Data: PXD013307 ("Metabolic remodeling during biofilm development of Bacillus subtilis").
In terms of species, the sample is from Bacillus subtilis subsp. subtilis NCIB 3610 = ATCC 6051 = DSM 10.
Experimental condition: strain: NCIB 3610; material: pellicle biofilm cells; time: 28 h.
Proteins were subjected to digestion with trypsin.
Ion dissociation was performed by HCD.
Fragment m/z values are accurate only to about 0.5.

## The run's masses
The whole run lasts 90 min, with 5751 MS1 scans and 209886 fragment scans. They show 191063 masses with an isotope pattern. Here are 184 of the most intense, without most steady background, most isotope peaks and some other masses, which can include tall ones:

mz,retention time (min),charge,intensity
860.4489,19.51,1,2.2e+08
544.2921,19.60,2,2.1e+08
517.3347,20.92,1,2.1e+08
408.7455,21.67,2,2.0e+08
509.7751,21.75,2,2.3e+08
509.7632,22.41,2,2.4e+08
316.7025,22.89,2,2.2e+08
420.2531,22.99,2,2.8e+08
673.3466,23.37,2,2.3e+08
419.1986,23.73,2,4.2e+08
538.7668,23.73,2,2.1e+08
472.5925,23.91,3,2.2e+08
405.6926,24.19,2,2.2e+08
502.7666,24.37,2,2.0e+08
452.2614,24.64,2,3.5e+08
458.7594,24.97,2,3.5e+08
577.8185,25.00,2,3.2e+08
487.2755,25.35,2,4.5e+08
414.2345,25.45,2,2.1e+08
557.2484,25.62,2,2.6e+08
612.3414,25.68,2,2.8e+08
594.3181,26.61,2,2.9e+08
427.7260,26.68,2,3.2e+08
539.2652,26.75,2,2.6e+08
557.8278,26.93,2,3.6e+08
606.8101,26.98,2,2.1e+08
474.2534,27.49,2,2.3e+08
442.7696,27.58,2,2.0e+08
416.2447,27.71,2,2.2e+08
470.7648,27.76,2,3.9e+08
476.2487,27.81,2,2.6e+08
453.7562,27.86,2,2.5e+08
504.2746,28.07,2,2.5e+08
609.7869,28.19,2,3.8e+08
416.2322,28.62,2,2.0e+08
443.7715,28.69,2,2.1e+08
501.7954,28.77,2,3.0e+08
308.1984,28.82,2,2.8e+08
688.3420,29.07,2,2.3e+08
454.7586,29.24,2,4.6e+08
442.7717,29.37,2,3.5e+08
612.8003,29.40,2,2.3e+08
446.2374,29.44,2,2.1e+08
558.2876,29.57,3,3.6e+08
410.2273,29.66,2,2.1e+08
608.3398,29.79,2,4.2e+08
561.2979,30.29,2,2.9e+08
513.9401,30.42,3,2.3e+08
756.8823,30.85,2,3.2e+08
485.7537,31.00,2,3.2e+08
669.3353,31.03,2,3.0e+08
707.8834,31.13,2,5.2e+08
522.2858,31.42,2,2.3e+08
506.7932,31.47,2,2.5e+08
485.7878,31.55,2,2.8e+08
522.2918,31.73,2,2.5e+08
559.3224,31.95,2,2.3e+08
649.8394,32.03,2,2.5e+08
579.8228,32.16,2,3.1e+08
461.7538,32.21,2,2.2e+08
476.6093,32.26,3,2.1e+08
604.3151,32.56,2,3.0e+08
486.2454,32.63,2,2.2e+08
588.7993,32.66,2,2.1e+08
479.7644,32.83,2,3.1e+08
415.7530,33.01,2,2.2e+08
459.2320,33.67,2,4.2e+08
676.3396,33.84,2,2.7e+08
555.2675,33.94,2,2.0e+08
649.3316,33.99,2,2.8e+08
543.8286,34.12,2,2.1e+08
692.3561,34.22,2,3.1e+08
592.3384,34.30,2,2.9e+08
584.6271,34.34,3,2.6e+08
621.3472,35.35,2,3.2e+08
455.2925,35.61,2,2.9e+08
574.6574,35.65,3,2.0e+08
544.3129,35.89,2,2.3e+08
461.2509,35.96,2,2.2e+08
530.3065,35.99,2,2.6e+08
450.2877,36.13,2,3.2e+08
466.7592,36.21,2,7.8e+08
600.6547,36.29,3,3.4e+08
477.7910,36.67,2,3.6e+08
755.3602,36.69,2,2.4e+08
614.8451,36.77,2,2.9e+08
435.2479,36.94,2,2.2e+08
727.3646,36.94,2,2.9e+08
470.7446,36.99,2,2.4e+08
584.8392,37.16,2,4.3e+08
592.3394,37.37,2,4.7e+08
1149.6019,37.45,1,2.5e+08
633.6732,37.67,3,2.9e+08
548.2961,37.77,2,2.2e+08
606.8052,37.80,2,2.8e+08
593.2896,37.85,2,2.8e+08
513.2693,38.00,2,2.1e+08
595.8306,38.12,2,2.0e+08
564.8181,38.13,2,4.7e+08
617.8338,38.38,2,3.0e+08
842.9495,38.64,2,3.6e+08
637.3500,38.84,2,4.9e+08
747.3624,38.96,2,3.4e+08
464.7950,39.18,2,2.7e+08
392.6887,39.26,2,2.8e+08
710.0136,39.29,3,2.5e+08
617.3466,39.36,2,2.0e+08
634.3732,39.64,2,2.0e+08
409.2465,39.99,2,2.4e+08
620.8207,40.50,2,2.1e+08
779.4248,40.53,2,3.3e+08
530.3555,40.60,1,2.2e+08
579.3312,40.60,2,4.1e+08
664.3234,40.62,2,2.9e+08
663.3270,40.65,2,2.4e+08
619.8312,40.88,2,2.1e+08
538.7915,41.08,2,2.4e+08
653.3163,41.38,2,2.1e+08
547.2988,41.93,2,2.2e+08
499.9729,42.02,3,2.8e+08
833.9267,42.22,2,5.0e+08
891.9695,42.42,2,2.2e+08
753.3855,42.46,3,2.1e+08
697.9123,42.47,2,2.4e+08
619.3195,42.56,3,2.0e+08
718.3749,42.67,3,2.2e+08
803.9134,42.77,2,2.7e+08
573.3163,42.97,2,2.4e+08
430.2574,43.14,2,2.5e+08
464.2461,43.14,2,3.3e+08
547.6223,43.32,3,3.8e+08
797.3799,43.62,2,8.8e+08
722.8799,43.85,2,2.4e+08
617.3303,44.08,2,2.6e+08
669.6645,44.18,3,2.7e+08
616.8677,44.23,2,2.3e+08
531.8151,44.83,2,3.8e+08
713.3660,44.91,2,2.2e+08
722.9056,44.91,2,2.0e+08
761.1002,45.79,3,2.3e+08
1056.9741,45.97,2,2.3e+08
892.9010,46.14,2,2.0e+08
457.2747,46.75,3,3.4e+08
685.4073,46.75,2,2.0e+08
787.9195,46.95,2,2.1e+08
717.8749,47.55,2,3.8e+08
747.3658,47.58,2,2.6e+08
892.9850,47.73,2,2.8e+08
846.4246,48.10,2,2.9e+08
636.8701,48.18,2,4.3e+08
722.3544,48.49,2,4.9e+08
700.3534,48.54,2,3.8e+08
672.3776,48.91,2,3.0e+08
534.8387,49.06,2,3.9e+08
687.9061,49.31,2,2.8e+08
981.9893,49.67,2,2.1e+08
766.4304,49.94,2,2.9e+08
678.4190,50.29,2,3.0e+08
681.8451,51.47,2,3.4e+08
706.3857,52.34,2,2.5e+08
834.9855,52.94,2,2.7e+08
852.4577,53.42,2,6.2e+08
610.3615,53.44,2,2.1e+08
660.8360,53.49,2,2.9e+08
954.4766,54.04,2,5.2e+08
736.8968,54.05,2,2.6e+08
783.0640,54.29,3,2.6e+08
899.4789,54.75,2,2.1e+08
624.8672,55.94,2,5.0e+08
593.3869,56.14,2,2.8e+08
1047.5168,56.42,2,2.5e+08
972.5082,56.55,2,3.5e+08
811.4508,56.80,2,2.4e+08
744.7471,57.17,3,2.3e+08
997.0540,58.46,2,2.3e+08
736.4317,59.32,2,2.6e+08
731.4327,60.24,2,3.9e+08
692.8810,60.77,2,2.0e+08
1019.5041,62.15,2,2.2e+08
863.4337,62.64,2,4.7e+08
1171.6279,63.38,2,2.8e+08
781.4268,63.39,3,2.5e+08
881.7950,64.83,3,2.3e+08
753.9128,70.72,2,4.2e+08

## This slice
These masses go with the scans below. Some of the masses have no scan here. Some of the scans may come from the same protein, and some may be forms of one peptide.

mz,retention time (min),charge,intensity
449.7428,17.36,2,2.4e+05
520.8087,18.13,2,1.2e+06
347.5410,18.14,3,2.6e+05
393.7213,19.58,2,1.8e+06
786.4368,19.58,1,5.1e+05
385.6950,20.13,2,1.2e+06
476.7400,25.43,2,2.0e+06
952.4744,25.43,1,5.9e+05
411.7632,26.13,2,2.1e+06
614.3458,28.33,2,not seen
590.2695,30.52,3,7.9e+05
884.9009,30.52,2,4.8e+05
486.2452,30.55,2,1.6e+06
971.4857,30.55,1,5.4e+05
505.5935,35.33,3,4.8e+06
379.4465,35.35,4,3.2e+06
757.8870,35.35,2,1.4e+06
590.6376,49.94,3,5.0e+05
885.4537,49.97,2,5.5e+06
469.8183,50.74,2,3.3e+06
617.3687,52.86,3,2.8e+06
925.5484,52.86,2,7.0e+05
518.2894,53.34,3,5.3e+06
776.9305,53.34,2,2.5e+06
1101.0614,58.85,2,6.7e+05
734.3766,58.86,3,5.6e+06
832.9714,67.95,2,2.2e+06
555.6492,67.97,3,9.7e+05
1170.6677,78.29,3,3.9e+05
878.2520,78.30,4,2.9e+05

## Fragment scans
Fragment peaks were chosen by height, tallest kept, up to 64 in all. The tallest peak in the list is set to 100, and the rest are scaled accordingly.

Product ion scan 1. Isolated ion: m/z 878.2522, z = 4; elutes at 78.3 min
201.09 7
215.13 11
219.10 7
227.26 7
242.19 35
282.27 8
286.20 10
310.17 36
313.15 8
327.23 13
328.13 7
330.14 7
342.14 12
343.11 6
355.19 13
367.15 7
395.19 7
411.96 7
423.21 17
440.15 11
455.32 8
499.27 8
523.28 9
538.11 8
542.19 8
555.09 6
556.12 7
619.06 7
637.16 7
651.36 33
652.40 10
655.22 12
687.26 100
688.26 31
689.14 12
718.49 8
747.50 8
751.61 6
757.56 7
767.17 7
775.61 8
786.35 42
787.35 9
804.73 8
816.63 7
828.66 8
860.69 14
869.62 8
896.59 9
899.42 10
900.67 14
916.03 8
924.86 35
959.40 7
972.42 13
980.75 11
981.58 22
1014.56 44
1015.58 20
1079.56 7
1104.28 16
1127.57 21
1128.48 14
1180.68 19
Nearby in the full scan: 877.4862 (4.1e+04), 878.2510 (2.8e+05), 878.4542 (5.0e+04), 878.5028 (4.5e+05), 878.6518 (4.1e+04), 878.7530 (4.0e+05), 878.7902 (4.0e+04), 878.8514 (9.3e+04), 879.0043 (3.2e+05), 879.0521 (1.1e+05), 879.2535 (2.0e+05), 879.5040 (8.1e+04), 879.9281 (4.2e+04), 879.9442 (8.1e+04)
Annotation:
y6	687.26
y8 +IV	899.42
y9 +D	1014.56
y10 +L	1127.57
y14^2	775.61
b3 +AAV	242.19
b4 +L	355.19
b6 +GS	499.27
b7 +G	556.12
b8 +V	655.22
b21^2	924.86
b24^2 +IPV	1079.56
a12	959.40
y7 or b9	786.35
y16^2 or y25^3	860.69
b22-NH3^2 or b22-H2O^2	972.42
y6 M+1	688.26
y9 M+1	1015.58
y10 M+1	1128.48
Best candidate: AAVLGSGVMGSGIAAHLANIGIPVLLLDIVPNDLTK (0.90)
From: Probable 3-hydroxyacyl-CoA dehydrogenase (fadN, O32178)

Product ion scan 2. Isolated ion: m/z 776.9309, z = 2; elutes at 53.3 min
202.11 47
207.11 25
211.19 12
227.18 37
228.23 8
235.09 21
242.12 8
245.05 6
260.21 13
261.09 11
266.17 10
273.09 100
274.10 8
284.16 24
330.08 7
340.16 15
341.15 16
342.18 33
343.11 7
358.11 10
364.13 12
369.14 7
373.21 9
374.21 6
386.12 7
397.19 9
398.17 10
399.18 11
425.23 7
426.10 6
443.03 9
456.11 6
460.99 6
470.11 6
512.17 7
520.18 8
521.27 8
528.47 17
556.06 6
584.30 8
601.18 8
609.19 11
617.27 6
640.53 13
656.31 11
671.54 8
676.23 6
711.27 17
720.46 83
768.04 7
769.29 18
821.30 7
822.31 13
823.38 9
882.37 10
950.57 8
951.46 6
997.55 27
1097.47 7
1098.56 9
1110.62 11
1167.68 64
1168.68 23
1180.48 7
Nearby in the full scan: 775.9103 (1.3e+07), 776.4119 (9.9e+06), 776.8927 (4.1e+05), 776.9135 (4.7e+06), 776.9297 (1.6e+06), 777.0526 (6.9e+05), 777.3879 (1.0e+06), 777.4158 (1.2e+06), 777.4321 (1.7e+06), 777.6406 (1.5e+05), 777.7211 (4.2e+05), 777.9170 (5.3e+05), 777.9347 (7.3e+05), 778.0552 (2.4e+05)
Annotation:
y2 +HK	284.16
y3 +I	397.19
y5 +QM	656.31
y7 +II	882.37
y8 +D	997.55
y9 +L	1110.62
y9^2	556.06
y10 +G	1167.68
y10^2	584.30
b2 +SN	202.11
b3 +A	273.09
b4 +I	386.12
y2-H2O	266.17
b4-NH3	369.14
b5-H2O	425.23
a3	245.05
a4	358.11
precursor-H2O^2	768.04
y10 M+1	1168.68
Best candidate: SNAIGLDIIQMIHK (0.99)
From: Probable 3-hydroxyacyl-CoA dehydrogenase (fadN, O32178)

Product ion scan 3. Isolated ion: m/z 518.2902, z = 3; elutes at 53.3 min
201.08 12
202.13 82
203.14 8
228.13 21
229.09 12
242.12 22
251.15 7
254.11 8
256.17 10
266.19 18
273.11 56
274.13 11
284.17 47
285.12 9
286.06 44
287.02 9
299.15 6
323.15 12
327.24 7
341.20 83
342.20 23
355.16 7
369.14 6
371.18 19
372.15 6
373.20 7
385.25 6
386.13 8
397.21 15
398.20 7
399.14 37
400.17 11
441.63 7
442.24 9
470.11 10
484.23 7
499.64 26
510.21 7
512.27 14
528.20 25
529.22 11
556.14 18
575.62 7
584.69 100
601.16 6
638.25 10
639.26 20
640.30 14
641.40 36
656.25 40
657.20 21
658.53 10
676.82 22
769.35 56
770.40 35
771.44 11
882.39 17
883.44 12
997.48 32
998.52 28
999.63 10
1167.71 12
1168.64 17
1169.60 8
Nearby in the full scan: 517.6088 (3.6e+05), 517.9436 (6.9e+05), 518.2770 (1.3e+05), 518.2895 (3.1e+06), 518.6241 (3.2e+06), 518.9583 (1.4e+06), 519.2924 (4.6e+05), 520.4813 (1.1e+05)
The same neutral mass as scan 2, in a different charge state and at about the same time. The peaks in common include that scan's b4, y2, y3, y5, y7, y8, y10 and y10^2.
Annotation:
y2 +HK	284.17
y3 +I	397.21
y4 +M	528.20
y5 +Q	656.25
y6 +I	769.35
y6^2	385.25
y7 +I	882.39
y7^2	442.24
y8 +D	997.48
y8^2	499.64
y10 +GL	1167.71
y10^2	584.69
y12^2 +AI	676.82
b2 +SN	202.13
b3 +A	273.11
b4 +I	386.13
y4-H2O	510.21
y5-H2O	638.25
y5-NH3	639.26
b4-NH3	369.14
b6 or y9^2	556.14
precursor-H2O^3	512.27
y4 M+1	529.22
y5 M+1	657.20
y6 M+1	770.40
Best candidate: SNAIGLDIIQMIHK (0.99)
From: Probable 3-hydroxyacyl-CoA dehydrogenase (fadN, O32178)

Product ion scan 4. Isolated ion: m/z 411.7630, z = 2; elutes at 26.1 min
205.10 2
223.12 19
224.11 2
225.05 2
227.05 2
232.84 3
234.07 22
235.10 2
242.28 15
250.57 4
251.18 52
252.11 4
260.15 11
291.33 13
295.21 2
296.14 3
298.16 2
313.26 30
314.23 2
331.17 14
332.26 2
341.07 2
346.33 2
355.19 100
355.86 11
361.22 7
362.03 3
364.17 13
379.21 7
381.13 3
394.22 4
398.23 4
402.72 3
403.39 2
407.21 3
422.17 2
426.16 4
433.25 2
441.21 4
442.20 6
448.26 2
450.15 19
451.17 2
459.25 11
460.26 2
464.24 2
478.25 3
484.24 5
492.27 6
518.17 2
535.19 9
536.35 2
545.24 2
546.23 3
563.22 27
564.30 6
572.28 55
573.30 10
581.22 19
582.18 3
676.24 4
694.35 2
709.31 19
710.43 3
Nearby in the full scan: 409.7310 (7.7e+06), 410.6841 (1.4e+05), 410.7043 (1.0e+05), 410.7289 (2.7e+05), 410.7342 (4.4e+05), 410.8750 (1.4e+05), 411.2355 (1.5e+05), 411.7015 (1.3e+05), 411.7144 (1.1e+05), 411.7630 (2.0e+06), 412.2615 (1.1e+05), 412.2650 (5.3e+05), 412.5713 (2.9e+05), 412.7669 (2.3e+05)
Annotation:
y2 +LK	260.15
y3 +A	331.17
y4 +Q	459.25
y5 +L	572.28
y6 +H	709.31
y6^2	355.19
b2 +IH	251.18
b3 +L	364.17
b4 +Q	492.27
b5 +A	563.22
y3-H2O	313.26
y4-H2O	441.21
y4-NH3	442.20
b2-NH3	234.07
b5-NH3	546.23
a2	223.12
y4 M+1	460.26
b5 M+1	564.30
y5 M+1	573.30
y6 M+1	710.43
Best candidate: IHLQALK (0.99)
From: Probable 3-hydroxyacyl-CoA dehydrogenase (fadN, O32178)

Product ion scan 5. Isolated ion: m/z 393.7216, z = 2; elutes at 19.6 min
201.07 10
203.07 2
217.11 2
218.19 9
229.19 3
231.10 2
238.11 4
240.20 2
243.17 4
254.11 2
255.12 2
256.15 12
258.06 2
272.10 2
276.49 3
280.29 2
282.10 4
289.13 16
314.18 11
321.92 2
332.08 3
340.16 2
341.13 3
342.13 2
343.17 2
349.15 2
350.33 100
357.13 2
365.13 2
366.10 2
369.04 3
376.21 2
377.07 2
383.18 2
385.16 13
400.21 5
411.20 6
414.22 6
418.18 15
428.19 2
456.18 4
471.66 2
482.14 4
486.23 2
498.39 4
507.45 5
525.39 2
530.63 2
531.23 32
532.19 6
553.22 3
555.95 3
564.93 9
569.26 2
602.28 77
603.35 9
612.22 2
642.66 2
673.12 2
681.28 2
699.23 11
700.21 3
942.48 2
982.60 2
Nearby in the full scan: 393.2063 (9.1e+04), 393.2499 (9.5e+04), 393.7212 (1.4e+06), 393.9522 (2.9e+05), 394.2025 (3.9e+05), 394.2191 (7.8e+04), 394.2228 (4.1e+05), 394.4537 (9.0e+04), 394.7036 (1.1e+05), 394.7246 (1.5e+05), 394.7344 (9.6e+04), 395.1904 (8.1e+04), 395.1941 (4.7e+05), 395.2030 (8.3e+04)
Annotation:
y2 +AK	218.19
y3 +A	289.13
y4 +E	418.18
y5 +L	531.23
y6 +A	602.28
y7 +P	699.23
y7^2	350.33
b3 +SPA	256.15
b4 +L	369.04
b5 +E	498.39
y2-NH3	201.07
y3-NH3	272.10
y4-H2O	400.21
b3-H2O	238.11
y5 M+1	532.19
y6 M+1	603.35
y7 M+1	700.21
Best candidate: SPALEAAK (0.99)
From: Probable 3-hydroxyacyl-CoA dehydrogenase (fadN, O32178)

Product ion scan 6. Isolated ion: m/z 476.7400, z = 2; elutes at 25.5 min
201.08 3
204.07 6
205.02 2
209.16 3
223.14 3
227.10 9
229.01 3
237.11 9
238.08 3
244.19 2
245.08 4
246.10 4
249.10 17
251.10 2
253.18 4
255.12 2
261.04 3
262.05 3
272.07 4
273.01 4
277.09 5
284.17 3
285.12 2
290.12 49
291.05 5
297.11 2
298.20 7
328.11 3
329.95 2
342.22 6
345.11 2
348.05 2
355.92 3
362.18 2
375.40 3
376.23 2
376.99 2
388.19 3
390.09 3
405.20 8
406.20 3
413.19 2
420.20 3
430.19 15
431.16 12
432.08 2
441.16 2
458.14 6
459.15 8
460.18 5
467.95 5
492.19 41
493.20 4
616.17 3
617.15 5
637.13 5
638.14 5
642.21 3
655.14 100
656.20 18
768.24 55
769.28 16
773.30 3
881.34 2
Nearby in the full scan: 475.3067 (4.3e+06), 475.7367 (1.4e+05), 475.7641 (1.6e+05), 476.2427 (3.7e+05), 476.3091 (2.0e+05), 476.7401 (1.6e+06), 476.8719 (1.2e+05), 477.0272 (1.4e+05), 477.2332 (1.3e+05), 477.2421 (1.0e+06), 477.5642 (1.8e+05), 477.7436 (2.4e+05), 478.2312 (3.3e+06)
Annotation:
y2 +DR	290.12
y3 +D	405.20
y4 +S	492.19
y5 +Y	655.14
y6 +I	768.24
b3 +ALI	298.20
y2-H2O	272.07
y3 M+1	406.20
y4 M+1	493.20
y5 M+1	656.20
y6 M+1	769.28
Best candidate: ALIYSDDR (0.99)
From: Probable 3-hydroxyacyl-CoA dehydrogenase (fadN, O32178)

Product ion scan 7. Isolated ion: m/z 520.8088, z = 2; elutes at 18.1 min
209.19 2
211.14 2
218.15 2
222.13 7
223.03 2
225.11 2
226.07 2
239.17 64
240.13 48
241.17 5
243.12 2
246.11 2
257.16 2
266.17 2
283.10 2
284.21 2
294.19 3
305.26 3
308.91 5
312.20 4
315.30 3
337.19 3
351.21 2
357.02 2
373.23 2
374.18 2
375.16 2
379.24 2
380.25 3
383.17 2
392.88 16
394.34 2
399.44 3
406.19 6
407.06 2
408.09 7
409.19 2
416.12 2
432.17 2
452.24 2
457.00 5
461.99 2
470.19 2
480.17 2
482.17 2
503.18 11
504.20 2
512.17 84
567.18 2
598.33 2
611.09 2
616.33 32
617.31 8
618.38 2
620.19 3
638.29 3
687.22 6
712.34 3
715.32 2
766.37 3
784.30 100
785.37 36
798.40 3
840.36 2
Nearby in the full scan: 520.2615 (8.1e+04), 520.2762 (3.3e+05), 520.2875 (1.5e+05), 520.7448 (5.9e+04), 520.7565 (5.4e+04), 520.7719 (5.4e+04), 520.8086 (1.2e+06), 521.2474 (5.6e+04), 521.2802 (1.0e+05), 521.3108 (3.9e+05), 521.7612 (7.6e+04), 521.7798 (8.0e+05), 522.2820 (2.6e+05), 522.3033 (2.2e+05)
Annotation:
y3 +SAK	305.26
y4 +T	406.19
y6 +PL	616.33
y8 +PA	784.30
y8^2	392.88
b2 +QK	257.16
y6-H2O	598.33
y8-H2O	766.37
b2-H2O	239.17
b3-NH3	337.19
b4-NH3	408.09
precursor-H2O^2	512.17
y4 M+1	407.06
b4-NH3 M+1	409.19
y8 M+1	785.37
Best candidate: QKPAPLTSAK (0.99)
From: Probable 3-hydroxyacyl-CoA dehydrogenase (fadN, O32178)

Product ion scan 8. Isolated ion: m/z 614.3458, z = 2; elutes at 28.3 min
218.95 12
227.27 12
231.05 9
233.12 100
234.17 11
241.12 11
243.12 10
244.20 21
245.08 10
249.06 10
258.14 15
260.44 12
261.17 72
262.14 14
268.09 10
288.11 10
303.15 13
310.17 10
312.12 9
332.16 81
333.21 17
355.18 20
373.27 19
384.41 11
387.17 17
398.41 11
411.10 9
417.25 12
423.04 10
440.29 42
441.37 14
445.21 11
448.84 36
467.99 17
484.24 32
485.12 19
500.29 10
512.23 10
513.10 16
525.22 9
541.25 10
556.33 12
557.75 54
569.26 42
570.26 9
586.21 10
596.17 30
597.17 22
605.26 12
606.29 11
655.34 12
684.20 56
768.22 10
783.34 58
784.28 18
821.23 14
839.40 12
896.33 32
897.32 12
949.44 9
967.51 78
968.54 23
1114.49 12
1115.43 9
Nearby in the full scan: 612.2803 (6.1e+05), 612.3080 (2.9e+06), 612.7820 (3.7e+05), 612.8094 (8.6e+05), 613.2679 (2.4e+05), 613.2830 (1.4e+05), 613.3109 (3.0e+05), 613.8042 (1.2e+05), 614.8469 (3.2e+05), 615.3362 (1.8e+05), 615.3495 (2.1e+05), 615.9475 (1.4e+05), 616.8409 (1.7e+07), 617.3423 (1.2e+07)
Annotation:
y2 +RK	303.15
y3 +H	440.29
y4 +E	569.26
y5 +D	684.20
y6 +V	783.34
y7 +L	896.33
y7^2	448.84
y8 +A	967.51
y8^2	484.24
y9 +F	1114.49
y9^2	557.75
b2 +IF	261.17
b3 +A	332.16
b4 +L	445.21
y8-H2O	949.44
b2-H2O	243.12
a2	233.12
a4	417.25
precursor-H2O^2	605.26
y3 M+1	441.37
y4 M+1	570.26
y6 M+1	784.28
y7 M+1	897.32
y8 M+1	968.54
y9 M+1	1115.43
Best candidate: IFALVDEHRK (0.99)
From: Probable 3-hydroxyacyl-CoA dehydrogenase (fadN, O32178)

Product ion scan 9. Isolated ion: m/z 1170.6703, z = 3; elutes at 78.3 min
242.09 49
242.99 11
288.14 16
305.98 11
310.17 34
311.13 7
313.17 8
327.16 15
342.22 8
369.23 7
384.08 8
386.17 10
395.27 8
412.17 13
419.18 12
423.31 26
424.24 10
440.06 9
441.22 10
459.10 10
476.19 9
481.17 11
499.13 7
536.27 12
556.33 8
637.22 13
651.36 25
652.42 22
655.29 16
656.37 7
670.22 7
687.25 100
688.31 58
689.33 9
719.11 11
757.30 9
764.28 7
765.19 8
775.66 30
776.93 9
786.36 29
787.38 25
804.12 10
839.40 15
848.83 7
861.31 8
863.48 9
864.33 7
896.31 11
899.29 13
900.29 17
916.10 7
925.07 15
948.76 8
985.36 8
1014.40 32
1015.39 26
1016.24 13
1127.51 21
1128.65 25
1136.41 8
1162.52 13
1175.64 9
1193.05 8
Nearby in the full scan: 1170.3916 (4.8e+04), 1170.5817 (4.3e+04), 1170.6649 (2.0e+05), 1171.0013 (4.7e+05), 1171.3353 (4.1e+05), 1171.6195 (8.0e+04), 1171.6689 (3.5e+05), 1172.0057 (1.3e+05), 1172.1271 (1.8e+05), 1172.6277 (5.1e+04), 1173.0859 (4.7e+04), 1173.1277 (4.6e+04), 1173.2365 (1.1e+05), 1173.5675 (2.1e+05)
Same neutral mass as scan 1, at another charge and at about the same time. Shared peaks include scan 1's b6, b7, b8, y6, y8, y9, y10 and y14^2.
Annotation:
y4	476.19
y6 +PN	687.25
y8 +IV	899.29
y9 +D	1014.40
y10 +L	1127.51
y14^2	775.66
y23^3	804.12
b3 +AAV	242.09
b5 +LG	412.17
b6 +S	499.13
b7 +G	556.33
b8 +V	655.29
b19^2	839.40
y6-NH3	670.22
b6-H2O	481.17
b8-H2O	637.22
a4	327.16
a5	384.08
y7 or b9	786.36
b8 M+1	656.37
y6 M+1	688.31
y9 M+1	1015.39
Best candidate: AAVLGSGVMGSGIAAHLANIGIPVLLLDIVPNDLTK (0.90)
From: Probable 3-hydroxyacyl-CoA dehydrogenase (fadN, O32178)

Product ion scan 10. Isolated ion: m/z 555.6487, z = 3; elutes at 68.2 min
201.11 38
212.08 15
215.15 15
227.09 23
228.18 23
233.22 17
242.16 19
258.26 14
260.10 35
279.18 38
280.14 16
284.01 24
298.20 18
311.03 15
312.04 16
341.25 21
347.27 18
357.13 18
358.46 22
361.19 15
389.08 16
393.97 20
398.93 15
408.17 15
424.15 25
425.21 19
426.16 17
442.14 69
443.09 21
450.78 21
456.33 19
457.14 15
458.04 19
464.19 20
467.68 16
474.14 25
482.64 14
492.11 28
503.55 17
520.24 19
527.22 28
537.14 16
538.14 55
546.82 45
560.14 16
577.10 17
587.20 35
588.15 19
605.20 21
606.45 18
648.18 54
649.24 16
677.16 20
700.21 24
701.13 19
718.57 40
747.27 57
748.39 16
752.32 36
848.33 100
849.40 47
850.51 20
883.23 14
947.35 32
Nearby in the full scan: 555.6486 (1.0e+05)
Annotation:
y2 +LK	260.10
y4 +EM	520.24
y5 +Q	648.18
y6 +V	747.27
y7 +T	848.33
y8 +V	947.35
y10^2 +LL	587.20
b5	492.11
b6 +L	605.20
b9-H2O^2	450.78
y8^2 or b5-H2O	474.14
y5 M+1	649.24
y6 M+1	748.39
y7 M+1	849.40
Best candidate: IGTYGLLVTVQEMLK (0.99)
From: Probable 3-hydroxyacyl-CoA dehydrogenase (fadN, O32178)

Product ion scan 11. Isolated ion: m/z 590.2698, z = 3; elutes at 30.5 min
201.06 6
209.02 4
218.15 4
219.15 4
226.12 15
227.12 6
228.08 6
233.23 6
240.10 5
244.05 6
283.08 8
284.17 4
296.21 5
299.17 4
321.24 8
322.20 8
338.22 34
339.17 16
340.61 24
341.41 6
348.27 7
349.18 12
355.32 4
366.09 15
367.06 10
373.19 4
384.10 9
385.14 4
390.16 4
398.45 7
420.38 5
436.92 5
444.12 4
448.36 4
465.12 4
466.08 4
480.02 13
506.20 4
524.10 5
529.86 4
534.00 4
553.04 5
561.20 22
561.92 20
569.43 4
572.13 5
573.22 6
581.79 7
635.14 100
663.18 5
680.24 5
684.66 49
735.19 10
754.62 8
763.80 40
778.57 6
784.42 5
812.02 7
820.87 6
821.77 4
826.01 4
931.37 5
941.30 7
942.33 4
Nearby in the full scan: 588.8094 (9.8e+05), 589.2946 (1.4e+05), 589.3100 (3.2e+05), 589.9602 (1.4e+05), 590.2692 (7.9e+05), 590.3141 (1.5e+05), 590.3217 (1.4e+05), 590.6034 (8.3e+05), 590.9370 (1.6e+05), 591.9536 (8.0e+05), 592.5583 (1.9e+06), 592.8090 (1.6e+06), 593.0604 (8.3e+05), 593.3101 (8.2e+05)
Annotation:
y2 +YR	338.22
y4 +GE	524.10
y5 +R	680.24
y5^2	340.61
y7^2 +YD	480.02
y8^2 +Y	561.20
y9^2 +F	635.14
y10^2 +V	684.66
y11^2 +T	735.19
y12^2 +G	763.80
b2 +EN	244.05
y4-H2O	506.20
y12-H2O^2	754.62
b2-H2O	226.12
b3-H2O	283.08
b4-H2O	384.10
Best candidate: ENGTVFYYDRGEYR (0.99)
From: Probable 3-hydroxyacyl-CoA dehydrogenase (fadN, O32178)

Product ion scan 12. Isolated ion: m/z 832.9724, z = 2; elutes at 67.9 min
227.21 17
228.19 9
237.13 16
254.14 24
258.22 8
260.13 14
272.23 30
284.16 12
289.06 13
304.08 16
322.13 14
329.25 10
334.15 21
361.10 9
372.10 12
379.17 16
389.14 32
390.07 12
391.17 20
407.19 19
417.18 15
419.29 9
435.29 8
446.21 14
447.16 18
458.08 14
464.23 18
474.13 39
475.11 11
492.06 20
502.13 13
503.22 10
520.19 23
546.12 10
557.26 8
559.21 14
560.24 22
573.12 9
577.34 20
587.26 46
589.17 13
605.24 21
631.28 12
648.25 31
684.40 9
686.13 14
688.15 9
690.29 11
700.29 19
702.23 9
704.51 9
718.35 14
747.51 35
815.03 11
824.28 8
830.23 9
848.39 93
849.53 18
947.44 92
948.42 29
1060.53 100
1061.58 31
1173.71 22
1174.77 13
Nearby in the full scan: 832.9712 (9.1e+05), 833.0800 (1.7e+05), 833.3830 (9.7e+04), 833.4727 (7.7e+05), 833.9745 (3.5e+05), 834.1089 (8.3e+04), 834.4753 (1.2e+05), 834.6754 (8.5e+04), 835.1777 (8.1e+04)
Same neutral mass as scan 10, at another charge and at about the same time. The peaks in common include that scan's b5, b6, y2, y4, y5, y6, y7 and y8.
Annotation:
y2 +LK	260.13
y3 +M	391.17
y4 +E	520.19
y5 +Q	648.25
y6 +V	747.51
y7 +T	848.39
y8 +V	947.44
y9 +L	1060.53
y10 +L	1173.71
b3 +IGT	272.23
b4 +Y	435.29
b5 +G	492.06
b6 +L	605.24
b7 +L	718.35
y5-NH3	631.28
b3-H2O	254.14
b4-H2O	417.18
b7-H2O	700.29
a4	407.19
a5	464.23
a6	577.34
b5-H2O or y8^2	474.13
b6-H2O or y10^2	587.26
y7 M+1	849.53
y8 M+1	948.42
y9 M+1	1061.58
y10 M+1	1174.77
Best candidate: IGTYGLLVTVQEMLK (0.99)
From: Probable 3-hydroxyacyl-CoA dehydrogenase (fadN, O32178)

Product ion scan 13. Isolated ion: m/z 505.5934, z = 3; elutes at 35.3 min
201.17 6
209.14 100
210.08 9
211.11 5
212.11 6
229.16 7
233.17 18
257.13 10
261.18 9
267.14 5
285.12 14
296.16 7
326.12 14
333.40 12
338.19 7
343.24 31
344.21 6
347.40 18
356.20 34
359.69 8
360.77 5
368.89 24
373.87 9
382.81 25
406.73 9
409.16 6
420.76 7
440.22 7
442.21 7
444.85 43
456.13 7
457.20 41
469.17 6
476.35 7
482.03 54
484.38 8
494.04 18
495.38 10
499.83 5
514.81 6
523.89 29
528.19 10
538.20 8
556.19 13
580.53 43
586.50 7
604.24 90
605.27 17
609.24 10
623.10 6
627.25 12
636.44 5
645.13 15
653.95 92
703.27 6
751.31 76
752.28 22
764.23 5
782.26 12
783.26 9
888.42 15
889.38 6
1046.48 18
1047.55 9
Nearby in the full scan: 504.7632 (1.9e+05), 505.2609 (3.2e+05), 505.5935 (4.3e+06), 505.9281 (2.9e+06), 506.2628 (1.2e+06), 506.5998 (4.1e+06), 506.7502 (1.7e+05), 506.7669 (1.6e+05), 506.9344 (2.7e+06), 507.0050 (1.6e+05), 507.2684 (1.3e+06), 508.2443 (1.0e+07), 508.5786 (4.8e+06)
Annotation:
y3 +PAR	343.24
y4 +N	457.20
y5 +F	604.24
y6 +F	751.31
y7 +H	888.42
y7^2	444.85
y8^2 +T	495.38
y9 +G	1046.48
y9^2	523.89
y10^2 +L	580.53
y11^2 +F	653.95
y12^3 +H	482.03
b2 +AH	209.14
b3 +F	356.20
b4 +L	469.17
b6 +GT	627.25
b7 +H	764.23
b7^2	382.81
b8^2 +F	456.13
y3-NH3	326.12
y4-NH3	440.22
y9-H2O^2	514.81
b3-H2O	338.19
b6-H2O	609.24
b7-H2O^2	373.87
precursor-H2O^3	499.83
y5 M+1	605.27
y6 M+1	752.28
y7 M+1	889.38
y9 M+1	1047.55
Best candidate: AHFLGTHFFNPAR (0.99)
From: Probable 3-hydroxyacyl-CoA dehydrogenase (fadN, O32178)

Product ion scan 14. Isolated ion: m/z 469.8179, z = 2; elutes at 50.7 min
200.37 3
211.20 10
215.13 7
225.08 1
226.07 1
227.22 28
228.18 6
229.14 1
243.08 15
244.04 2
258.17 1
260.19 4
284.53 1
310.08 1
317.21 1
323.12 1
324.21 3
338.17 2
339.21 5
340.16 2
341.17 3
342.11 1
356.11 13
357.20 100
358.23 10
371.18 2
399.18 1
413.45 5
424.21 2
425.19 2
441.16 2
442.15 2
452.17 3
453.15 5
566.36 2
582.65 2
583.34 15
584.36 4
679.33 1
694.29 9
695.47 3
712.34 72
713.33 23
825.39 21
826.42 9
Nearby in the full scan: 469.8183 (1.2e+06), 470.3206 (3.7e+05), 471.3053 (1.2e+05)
Annotation:
y2 +IK	260.19
y3 +P	357.20
y5 +II	583.34
y6 +E	712.34
y7 +L	825.39
y7^2	413.45
b2 +LL	227.22
b3 +E	356.11
y2-NH3	243.08
y4-NH3	453.15
y6-H2O	694.29
b3-H2O	338.17
y3 M+1	358.23
y5 M+1	584.36
y6 M+1	713.33
y7 M+1	826.42
Best candidate: LLEIIPIK (0.99)
From: Probable 3-hydroxyacyl-CoA dehydrogenase (fadN, O32178)

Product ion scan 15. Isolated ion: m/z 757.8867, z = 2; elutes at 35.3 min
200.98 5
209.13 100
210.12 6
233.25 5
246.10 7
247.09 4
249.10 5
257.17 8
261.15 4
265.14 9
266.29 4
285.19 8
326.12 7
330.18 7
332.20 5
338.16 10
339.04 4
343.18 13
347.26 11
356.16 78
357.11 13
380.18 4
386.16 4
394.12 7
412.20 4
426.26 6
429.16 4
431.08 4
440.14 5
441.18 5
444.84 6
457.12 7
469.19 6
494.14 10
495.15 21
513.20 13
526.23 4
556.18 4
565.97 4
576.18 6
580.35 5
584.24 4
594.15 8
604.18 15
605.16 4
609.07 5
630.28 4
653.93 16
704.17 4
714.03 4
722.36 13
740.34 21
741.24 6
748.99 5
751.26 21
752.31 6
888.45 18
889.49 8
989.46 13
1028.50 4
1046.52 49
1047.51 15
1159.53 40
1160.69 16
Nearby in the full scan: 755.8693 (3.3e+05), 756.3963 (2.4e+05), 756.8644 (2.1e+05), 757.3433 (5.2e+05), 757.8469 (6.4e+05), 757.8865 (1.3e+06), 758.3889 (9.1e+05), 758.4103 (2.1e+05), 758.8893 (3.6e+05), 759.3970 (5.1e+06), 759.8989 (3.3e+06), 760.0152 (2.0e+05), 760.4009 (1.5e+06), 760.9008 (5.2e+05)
The same neutral mass as scan 13, in a different charge state and at about the same time. Recurring here: that scan's y5, y6, y7, y7^2, y8^2, y9, y10^2 and y11^2.
Annotation:
y2 +AR	246.10
y3 +P	343.18
y4 +N	457.12
y5 +F	604.18
y6 +F	751.26
y7 +H	888.45
y7^2	444.84
y8 +T	989.46
y8^2	495.15
y9 +G	1046.52
y10 +L	1159.53
y10^2	580.35
y11^2 +F	653.93
y12^2 +H	722.36
b2 +AH	209.13
b3 +F	356.16
b4 +L	469.19
b5 +G	526.23
y3-NH3	326.12
y4-NH3	440.14
y9-H2O	1028.50
b3-H2O	338.16
a4	441.18
precursor-H2O^2	748.99
b3 M+1	357.11
y5 M+1	605.16
y6 M+1	752.31
y7 M+1	889.49
y9 M+1	1047.51
y10 M+1	1160.69
Best candidate: AHFLGTHFFNPAR (0.99)
From: Probable 3-hydroxyacyl-CoA dehydrogenase (fadN, O32178)

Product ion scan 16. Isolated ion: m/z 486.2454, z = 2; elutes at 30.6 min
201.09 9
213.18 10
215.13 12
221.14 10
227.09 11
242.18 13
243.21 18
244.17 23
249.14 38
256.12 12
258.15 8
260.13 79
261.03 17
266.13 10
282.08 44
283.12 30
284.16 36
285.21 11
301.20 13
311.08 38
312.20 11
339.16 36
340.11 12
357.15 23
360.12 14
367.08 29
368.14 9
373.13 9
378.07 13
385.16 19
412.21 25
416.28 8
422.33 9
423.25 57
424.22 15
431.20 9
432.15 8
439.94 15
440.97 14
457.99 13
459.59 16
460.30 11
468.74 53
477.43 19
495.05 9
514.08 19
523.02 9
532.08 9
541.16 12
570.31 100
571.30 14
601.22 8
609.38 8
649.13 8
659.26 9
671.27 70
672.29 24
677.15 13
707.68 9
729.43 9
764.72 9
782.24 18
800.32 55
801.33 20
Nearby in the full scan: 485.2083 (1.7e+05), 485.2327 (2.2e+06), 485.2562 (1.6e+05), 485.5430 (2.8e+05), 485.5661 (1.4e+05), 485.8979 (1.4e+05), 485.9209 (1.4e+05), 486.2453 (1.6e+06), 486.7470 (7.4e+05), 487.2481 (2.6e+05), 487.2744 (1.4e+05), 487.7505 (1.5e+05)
Annotation:
y2 +IK	260.13
y3 +Y	423.25
y4 +F	570.31
y5 +T	671.27
y6 +E	800.32
b3 +GNE	301.20
precursor-H2O^2	477.43
y3 M+1	424.22
y4 M+1	571.30
y5 M+1	672.29
y6 M+1	801.33
Best candidate: GNETFYIK (0.99)
From: Probable 3-hydroxyacyl-CoA dehydrogenase (fadN, O32178)

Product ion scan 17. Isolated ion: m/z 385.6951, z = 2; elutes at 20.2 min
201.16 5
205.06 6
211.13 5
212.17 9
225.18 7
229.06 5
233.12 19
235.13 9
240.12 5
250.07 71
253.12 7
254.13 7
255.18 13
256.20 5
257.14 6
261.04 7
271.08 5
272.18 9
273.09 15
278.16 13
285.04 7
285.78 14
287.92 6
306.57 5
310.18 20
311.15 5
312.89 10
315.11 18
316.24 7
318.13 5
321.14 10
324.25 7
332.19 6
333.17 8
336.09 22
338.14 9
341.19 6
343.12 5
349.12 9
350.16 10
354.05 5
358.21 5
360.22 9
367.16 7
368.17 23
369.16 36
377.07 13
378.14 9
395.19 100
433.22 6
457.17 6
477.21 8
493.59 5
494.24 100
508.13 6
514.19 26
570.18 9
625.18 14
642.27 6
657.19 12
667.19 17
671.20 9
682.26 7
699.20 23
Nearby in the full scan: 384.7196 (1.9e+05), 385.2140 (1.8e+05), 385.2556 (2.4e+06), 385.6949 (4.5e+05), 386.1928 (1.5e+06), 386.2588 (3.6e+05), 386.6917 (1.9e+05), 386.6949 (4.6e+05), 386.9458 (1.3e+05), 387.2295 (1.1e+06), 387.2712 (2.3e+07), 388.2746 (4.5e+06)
Annotation:
y2 +YK	310.18
y3 +F	457.17
y4 +G	514.19
y5 +Q	642.27
y6 +G	699.20
y6^2	350.16
b3 +AGQ	257.14
y6-NH3	682.26
b3-NH3	240.12
a3	229.06
Best candidate: AGQGFYK (0.90)
From: Probable 3-hydroxyacyl-CoA dehydrogenase (fadN, O32178)

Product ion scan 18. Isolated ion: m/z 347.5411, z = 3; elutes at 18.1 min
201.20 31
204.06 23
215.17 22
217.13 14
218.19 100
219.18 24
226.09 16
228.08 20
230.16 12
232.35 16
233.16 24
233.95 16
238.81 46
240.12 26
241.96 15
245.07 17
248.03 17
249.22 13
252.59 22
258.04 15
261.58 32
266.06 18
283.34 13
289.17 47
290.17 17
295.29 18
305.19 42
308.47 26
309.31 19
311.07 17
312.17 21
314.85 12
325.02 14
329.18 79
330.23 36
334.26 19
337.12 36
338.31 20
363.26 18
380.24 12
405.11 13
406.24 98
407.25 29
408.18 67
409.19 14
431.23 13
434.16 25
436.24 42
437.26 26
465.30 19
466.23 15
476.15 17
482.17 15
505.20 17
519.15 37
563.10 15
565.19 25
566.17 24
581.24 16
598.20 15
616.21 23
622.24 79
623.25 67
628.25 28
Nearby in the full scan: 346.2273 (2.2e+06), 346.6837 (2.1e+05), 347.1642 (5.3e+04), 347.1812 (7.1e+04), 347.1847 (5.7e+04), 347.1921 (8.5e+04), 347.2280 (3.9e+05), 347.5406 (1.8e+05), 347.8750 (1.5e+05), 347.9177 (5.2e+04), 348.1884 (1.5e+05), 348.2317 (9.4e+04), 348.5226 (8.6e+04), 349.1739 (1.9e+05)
Annotation:
y2 +AK	218.19
y3 +S	305.19
y4 +T	406.24
y5 +L	519.15
b5^2	261.58
Best candidate: QKPAPLTSAK (0.95)
From: Probable 3-hydroxyacyl-CoA dehydrogenase (fadN, O32178)

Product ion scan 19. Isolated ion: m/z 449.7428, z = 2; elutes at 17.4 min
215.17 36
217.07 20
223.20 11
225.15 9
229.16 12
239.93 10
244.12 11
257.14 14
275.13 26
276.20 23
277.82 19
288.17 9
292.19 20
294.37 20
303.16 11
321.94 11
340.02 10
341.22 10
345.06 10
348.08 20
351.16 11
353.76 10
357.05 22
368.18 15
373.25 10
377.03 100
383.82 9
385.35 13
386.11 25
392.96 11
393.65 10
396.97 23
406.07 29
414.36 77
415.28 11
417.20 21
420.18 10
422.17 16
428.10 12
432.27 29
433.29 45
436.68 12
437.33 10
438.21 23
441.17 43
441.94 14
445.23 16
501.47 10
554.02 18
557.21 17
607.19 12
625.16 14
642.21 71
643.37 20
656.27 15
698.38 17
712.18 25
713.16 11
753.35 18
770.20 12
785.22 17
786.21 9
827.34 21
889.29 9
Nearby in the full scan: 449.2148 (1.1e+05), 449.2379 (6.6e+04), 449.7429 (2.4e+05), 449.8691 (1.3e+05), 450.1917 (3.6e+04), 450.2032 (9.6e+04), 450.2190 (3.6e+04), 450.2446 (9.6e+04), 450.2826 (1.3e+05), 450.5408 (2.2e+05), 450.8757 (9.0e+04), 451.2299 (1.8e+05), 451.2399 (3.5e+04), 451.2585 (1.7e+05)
Against scan 17, this peptide measures about 128.10 Da heavier. Shifted by that mass, divided by the ion's charge: that scan's y2 to 438.21 (y3 here), y4 to 642.21 (y5 here), y5 to 770.20 (y6 here), y6 to 827.34 (y7 here), y6^2 to 414.36 (y7^2 here).
Annotation:
y2 +KK	275.13
y3 +Y	438.21
y5 +GF	642.21
y6 +Q	770.20
y7 +G	827.34
y7^2	414.36
y3-H2O	420.18
b3-NH3	239.93
b6-NH3	607.19
a3	229.16
b3 or y2-H2O	257.14
y5 M+1	643.37
Best candidate: AGQGFYKK (0.99)
From: Probable 3-hydroxyacyl-CoA dehydrogenase (fadN, O32178)

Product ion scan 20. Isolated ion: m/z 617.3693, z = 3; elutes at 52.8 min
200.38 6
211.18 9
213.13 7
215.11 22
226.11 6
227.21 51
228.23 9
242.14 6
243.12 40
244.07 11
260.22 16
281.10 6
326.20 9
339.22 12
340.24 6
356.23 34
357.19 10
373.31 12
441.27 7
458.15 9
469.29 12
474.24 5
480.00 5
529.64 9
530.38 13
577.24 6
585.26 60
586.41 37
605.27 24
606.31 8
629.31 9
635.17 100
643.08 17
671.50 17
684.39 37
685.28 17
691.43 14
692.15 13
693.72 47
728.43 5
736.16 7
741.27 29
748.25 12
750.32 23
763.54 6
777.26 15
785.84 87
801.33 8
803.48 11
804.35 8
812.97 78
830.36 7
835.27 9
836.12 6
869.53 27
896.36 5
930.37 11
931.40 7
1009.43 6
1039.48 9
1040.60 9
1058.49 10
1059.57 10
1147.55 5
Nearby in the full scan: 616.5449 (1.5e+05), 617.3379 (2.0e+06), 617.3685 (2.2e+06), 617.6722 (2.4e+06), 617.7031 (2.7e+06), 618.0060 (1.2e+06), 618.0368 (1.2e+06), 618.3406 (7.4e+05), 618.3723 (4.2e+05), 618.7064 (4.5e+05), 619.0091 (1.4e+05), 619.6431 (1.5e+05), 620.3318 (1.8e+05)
Against scan 14, this peptide measures about 911.46 Da heavier. Recurring here: that scan's b2, b3 and y2.
Annotation:
y2 +LK	260.22
y3 +I	373.31
y5 +PD	585.26
y7 +TD	801.33
y8 +E	930.37
y9 +K	1058.49
y9^2	529.64
y11^2 +PI	635.17
y12^2 +I	691.43
y13^2 +I	748.25
b2 +LL	227.21
b3 +E	356.23
b4 +I	469.29
y2-H2O	242.14
y9-H2O	1040.60
y14-H2O^2	803.48
b3 M+1	357.19
y8 M+1	931.40
Best candidate: LLEIIPIKETDPDILK (0.99)
From: Probable 3-hydroxyacyl-CoA dehydrogenase (fadN, O32178)

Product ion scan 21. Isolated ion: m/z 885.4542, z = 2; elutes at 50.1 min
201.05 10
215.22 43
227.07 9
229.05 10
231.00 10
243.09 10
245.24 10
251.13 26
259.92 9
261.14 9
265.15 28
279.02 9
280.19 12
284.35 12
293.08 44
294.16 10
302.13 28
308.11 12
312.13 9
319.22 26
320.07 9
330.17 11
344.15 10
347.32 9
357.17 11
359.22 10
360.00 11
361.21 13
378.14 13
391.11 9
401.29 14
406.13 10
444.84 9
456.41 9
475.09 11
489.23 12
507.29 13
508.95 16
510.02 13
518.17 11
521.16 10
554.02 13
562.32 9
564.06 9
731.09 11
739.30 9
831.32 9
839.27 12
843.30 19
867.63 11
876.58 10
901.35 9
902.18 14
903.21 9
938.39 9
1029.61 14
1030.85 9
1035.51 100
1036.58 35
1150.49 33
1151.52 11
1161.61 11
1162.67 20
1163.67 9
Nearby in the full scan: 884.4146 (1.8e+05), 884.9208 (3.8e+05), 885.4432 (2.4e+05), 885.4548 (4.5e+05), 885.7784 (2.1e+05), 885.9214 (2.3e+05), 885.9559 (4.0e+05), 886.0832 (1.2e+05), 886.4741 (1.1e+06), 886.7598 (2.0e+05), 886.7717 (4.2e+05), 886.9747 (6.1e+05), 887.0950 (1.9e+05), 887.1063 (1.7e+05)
Annotation:
y3 +GER	361.21
y7	839.27
y8 +V	938.39
y9 +P	1035.51
y10 +D	1150.49
b2 +TI	215.22
b3 +Y	378.14
b4 +E	507.29
y3-NH3	344.15
b4-H2O	489.23
precursor-H2O^2	876.58
y9 M+1	1036.58
y10 M+1	1151.52
Best candidate: TIYELDPVTLTYGER (0.99)
From: Probable 3-hydroxyacyl-CoA dehydrogenase (fadN, O32178)

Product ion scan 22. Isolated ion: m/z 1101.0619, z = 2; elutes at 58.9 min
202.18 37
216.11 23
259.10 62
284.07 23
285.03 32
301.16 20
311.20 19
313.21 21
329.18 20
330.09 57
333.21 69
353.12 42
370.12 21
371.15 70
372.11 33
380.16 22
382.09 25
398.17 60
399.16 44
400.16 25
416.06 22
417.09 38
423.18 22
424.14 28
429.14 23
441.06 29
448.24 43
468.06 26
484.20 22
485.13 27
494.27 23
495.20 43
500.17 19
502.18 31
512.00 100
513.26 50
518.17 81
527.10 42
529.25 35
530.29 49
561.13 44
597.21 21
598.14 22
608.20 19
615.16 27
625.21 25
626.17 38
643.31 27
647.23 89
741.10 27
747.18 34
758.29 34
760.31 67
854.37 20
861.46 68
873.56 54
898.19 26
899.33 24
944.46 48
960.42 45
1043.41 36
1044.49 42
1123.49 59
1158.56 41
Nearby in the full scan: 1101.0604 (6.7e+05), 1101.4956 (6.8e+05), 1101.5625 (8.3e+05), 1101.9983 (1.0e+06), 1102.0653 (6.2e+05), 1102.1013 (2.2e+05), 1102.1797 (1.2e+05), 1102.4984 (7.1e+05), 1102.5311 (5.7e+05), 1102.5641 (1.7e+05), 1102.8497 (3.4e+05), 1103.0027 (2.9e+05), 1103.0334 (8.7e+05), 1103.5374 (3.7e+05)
Annotation:
y3 +HSK	371.15
y4 +F	518.17
y5 +E	647.23
y6 +L	760.31
y7 +L	873.56
y8 +A	944.46
y10 +DV	1158.56
y20^2	1044.49
b3 +NSG	259.10
b4 +A	330.09
b5 +S	417.09
b6 +L	530.29
b7 +I	643.31
b8 +D	758.29
b11 +LGD	1043.41
y2-H2O	216.11
y4-H2O	500.17
b4-NH3	313.21
b7-H2O	625.21
b9-NH3	854.37
a6	502.18
Best candidate: NSGASLIDLGDDVALLEFHSK (0.99)
From: Probable 3-hydroxyacyl-CoA dehydrogenase (fadN, O32178)

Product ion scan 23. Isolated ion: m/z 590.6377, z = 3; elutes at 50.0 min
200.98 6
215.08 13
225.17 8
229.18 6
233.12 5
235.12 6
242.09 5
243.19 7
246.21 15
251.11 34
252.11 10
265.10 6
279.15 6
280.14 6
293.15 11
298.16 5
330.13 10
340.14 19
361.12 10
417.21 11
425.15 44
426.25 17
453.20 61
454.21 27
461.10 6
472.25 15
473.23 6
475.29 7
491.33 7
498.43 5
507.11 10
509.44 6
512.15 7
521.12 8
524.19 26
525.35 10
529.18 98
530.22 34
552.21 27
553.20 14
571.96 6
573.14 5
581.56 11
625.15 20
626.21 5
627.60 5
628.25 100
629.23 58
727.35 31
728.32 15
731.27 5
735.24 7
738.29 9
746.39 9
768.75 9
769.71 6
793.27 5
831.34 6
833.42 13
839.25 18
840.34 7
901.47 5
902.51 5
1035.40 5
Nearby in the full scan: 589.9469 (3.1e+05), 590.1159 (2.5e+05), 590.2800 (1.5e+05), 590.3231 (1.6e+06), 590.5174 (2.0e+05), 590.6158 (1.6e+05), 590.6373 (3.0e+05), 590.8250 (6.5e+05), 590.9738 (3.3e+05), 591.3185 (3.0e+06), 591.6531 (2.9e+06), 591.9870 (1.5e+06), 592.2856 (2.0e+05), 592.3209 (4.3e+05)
Same neutral mass as scan 21, at another charge and at about the same time. The peaks in common include scan 21's b2, y3, y7 and y9.
Annotation:
y3 +GER	361.12
y4 +Y	524.19
y5 +T	625.15
y6 +L	738.29
y7 +T	839.25
y9 +PV	1035.40
b2 +TI	215.08
b6	735.24
b7^2 +P	417.21
b4 or y4-NH3	507.11
y4 M+1	525.35
y5 M+1	626.21
y7 M+1	840.34
Best candidate: TIYELDPVTLTYGER (0.90)
From: Probable 3-hydroxyacyl-CoA dehydrogenase (fadN, O32178)

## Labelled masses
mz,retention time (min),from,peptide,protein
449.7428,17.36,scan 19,AGQGFYKK,fadN
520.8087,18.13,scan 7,QKPAPLTSAK,fadN
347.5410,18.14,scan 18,QKPAPLTSAK,fadN
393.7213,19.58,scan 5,SPALEAAK,fadN
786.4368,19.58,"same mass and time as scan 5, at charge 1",SPALEAAK,fadN
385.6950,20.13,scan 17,AGQGFYK,fadN
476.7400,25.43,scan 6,ALIYSDDR,fadN
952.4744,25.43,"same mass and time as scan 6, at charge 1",ALIYSDDR,fadN
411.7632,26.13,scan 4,IHLQALK,fadN
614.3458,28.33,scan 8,IFALVDEHRK,fadN
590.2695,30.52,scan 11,ENGTVFYYDRGEYR,fadN
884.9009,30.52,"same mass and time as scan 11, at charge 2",ENGTVFYYDRGEYR,fadN
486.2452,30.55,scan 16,GNETFYIK,fadN
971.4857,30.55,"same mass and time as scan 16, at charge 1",GNETFYIK,fadN
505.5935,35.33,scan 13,AHFLGTHFFNPAR,fadN
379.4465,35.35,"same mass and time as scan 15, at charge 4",AHFLGTHFFNPAR,fadN
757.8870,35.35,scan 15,AHFLGTHFFNPAR,fadN
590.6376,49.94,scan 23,TIYELDPVTLTYGER,fadN
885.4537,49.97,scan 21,TIYELDPVTLTYGER,fadN
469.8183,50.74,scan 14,LLEIIPIK,fadN
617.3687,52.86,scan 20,LLEIIPIKETDPDILK,fadN
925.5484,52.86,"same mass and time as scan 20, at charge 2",LLEIIPIKETDPDILK,fadN
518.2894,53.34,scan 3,SNAIGLDIIQMIHK,fadN
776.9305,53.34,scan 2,SNAIGLDIIQMIHK,fadN
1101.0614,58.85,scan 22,NSGASLIDLGDDVALLEFHSK,fadN
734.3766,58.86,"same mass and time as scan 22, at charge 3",NSGASLIDLGDDVALLEFHSK,fadN
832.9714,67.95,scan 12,IGTYGLLVTVQEMLK,fadN
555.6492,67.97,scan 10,IGTYGLLVTVQEMLK,fadN
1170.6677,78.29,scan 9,AAVLGSGVMGSGIAAHLANIGIPVLLLDIVPNDLTK,fadN
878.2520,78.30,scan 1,AAVLGSGVMGSGIAAHLANIGIPVLLLDIVPNDLTK,fadN

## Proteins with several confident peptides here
- Scans 1, 2, 3, 4, 5, 6, 7, 8, 9, 10, 11, 12, 13, 14, 15, 16, 17, 18, 19, 20, 21, 22 and 23: 17 peptides of Probable 3-hydroxyacyl-CoA dehydrogenase (fadN, O32178). These scans cover residues 8-43, 72-81, 118-127, 154-166, 170-185, 213-227, 300-307, 311-325, 330-337, 348-355, 433-454, 463-469 and 478-512 of its 789 residues.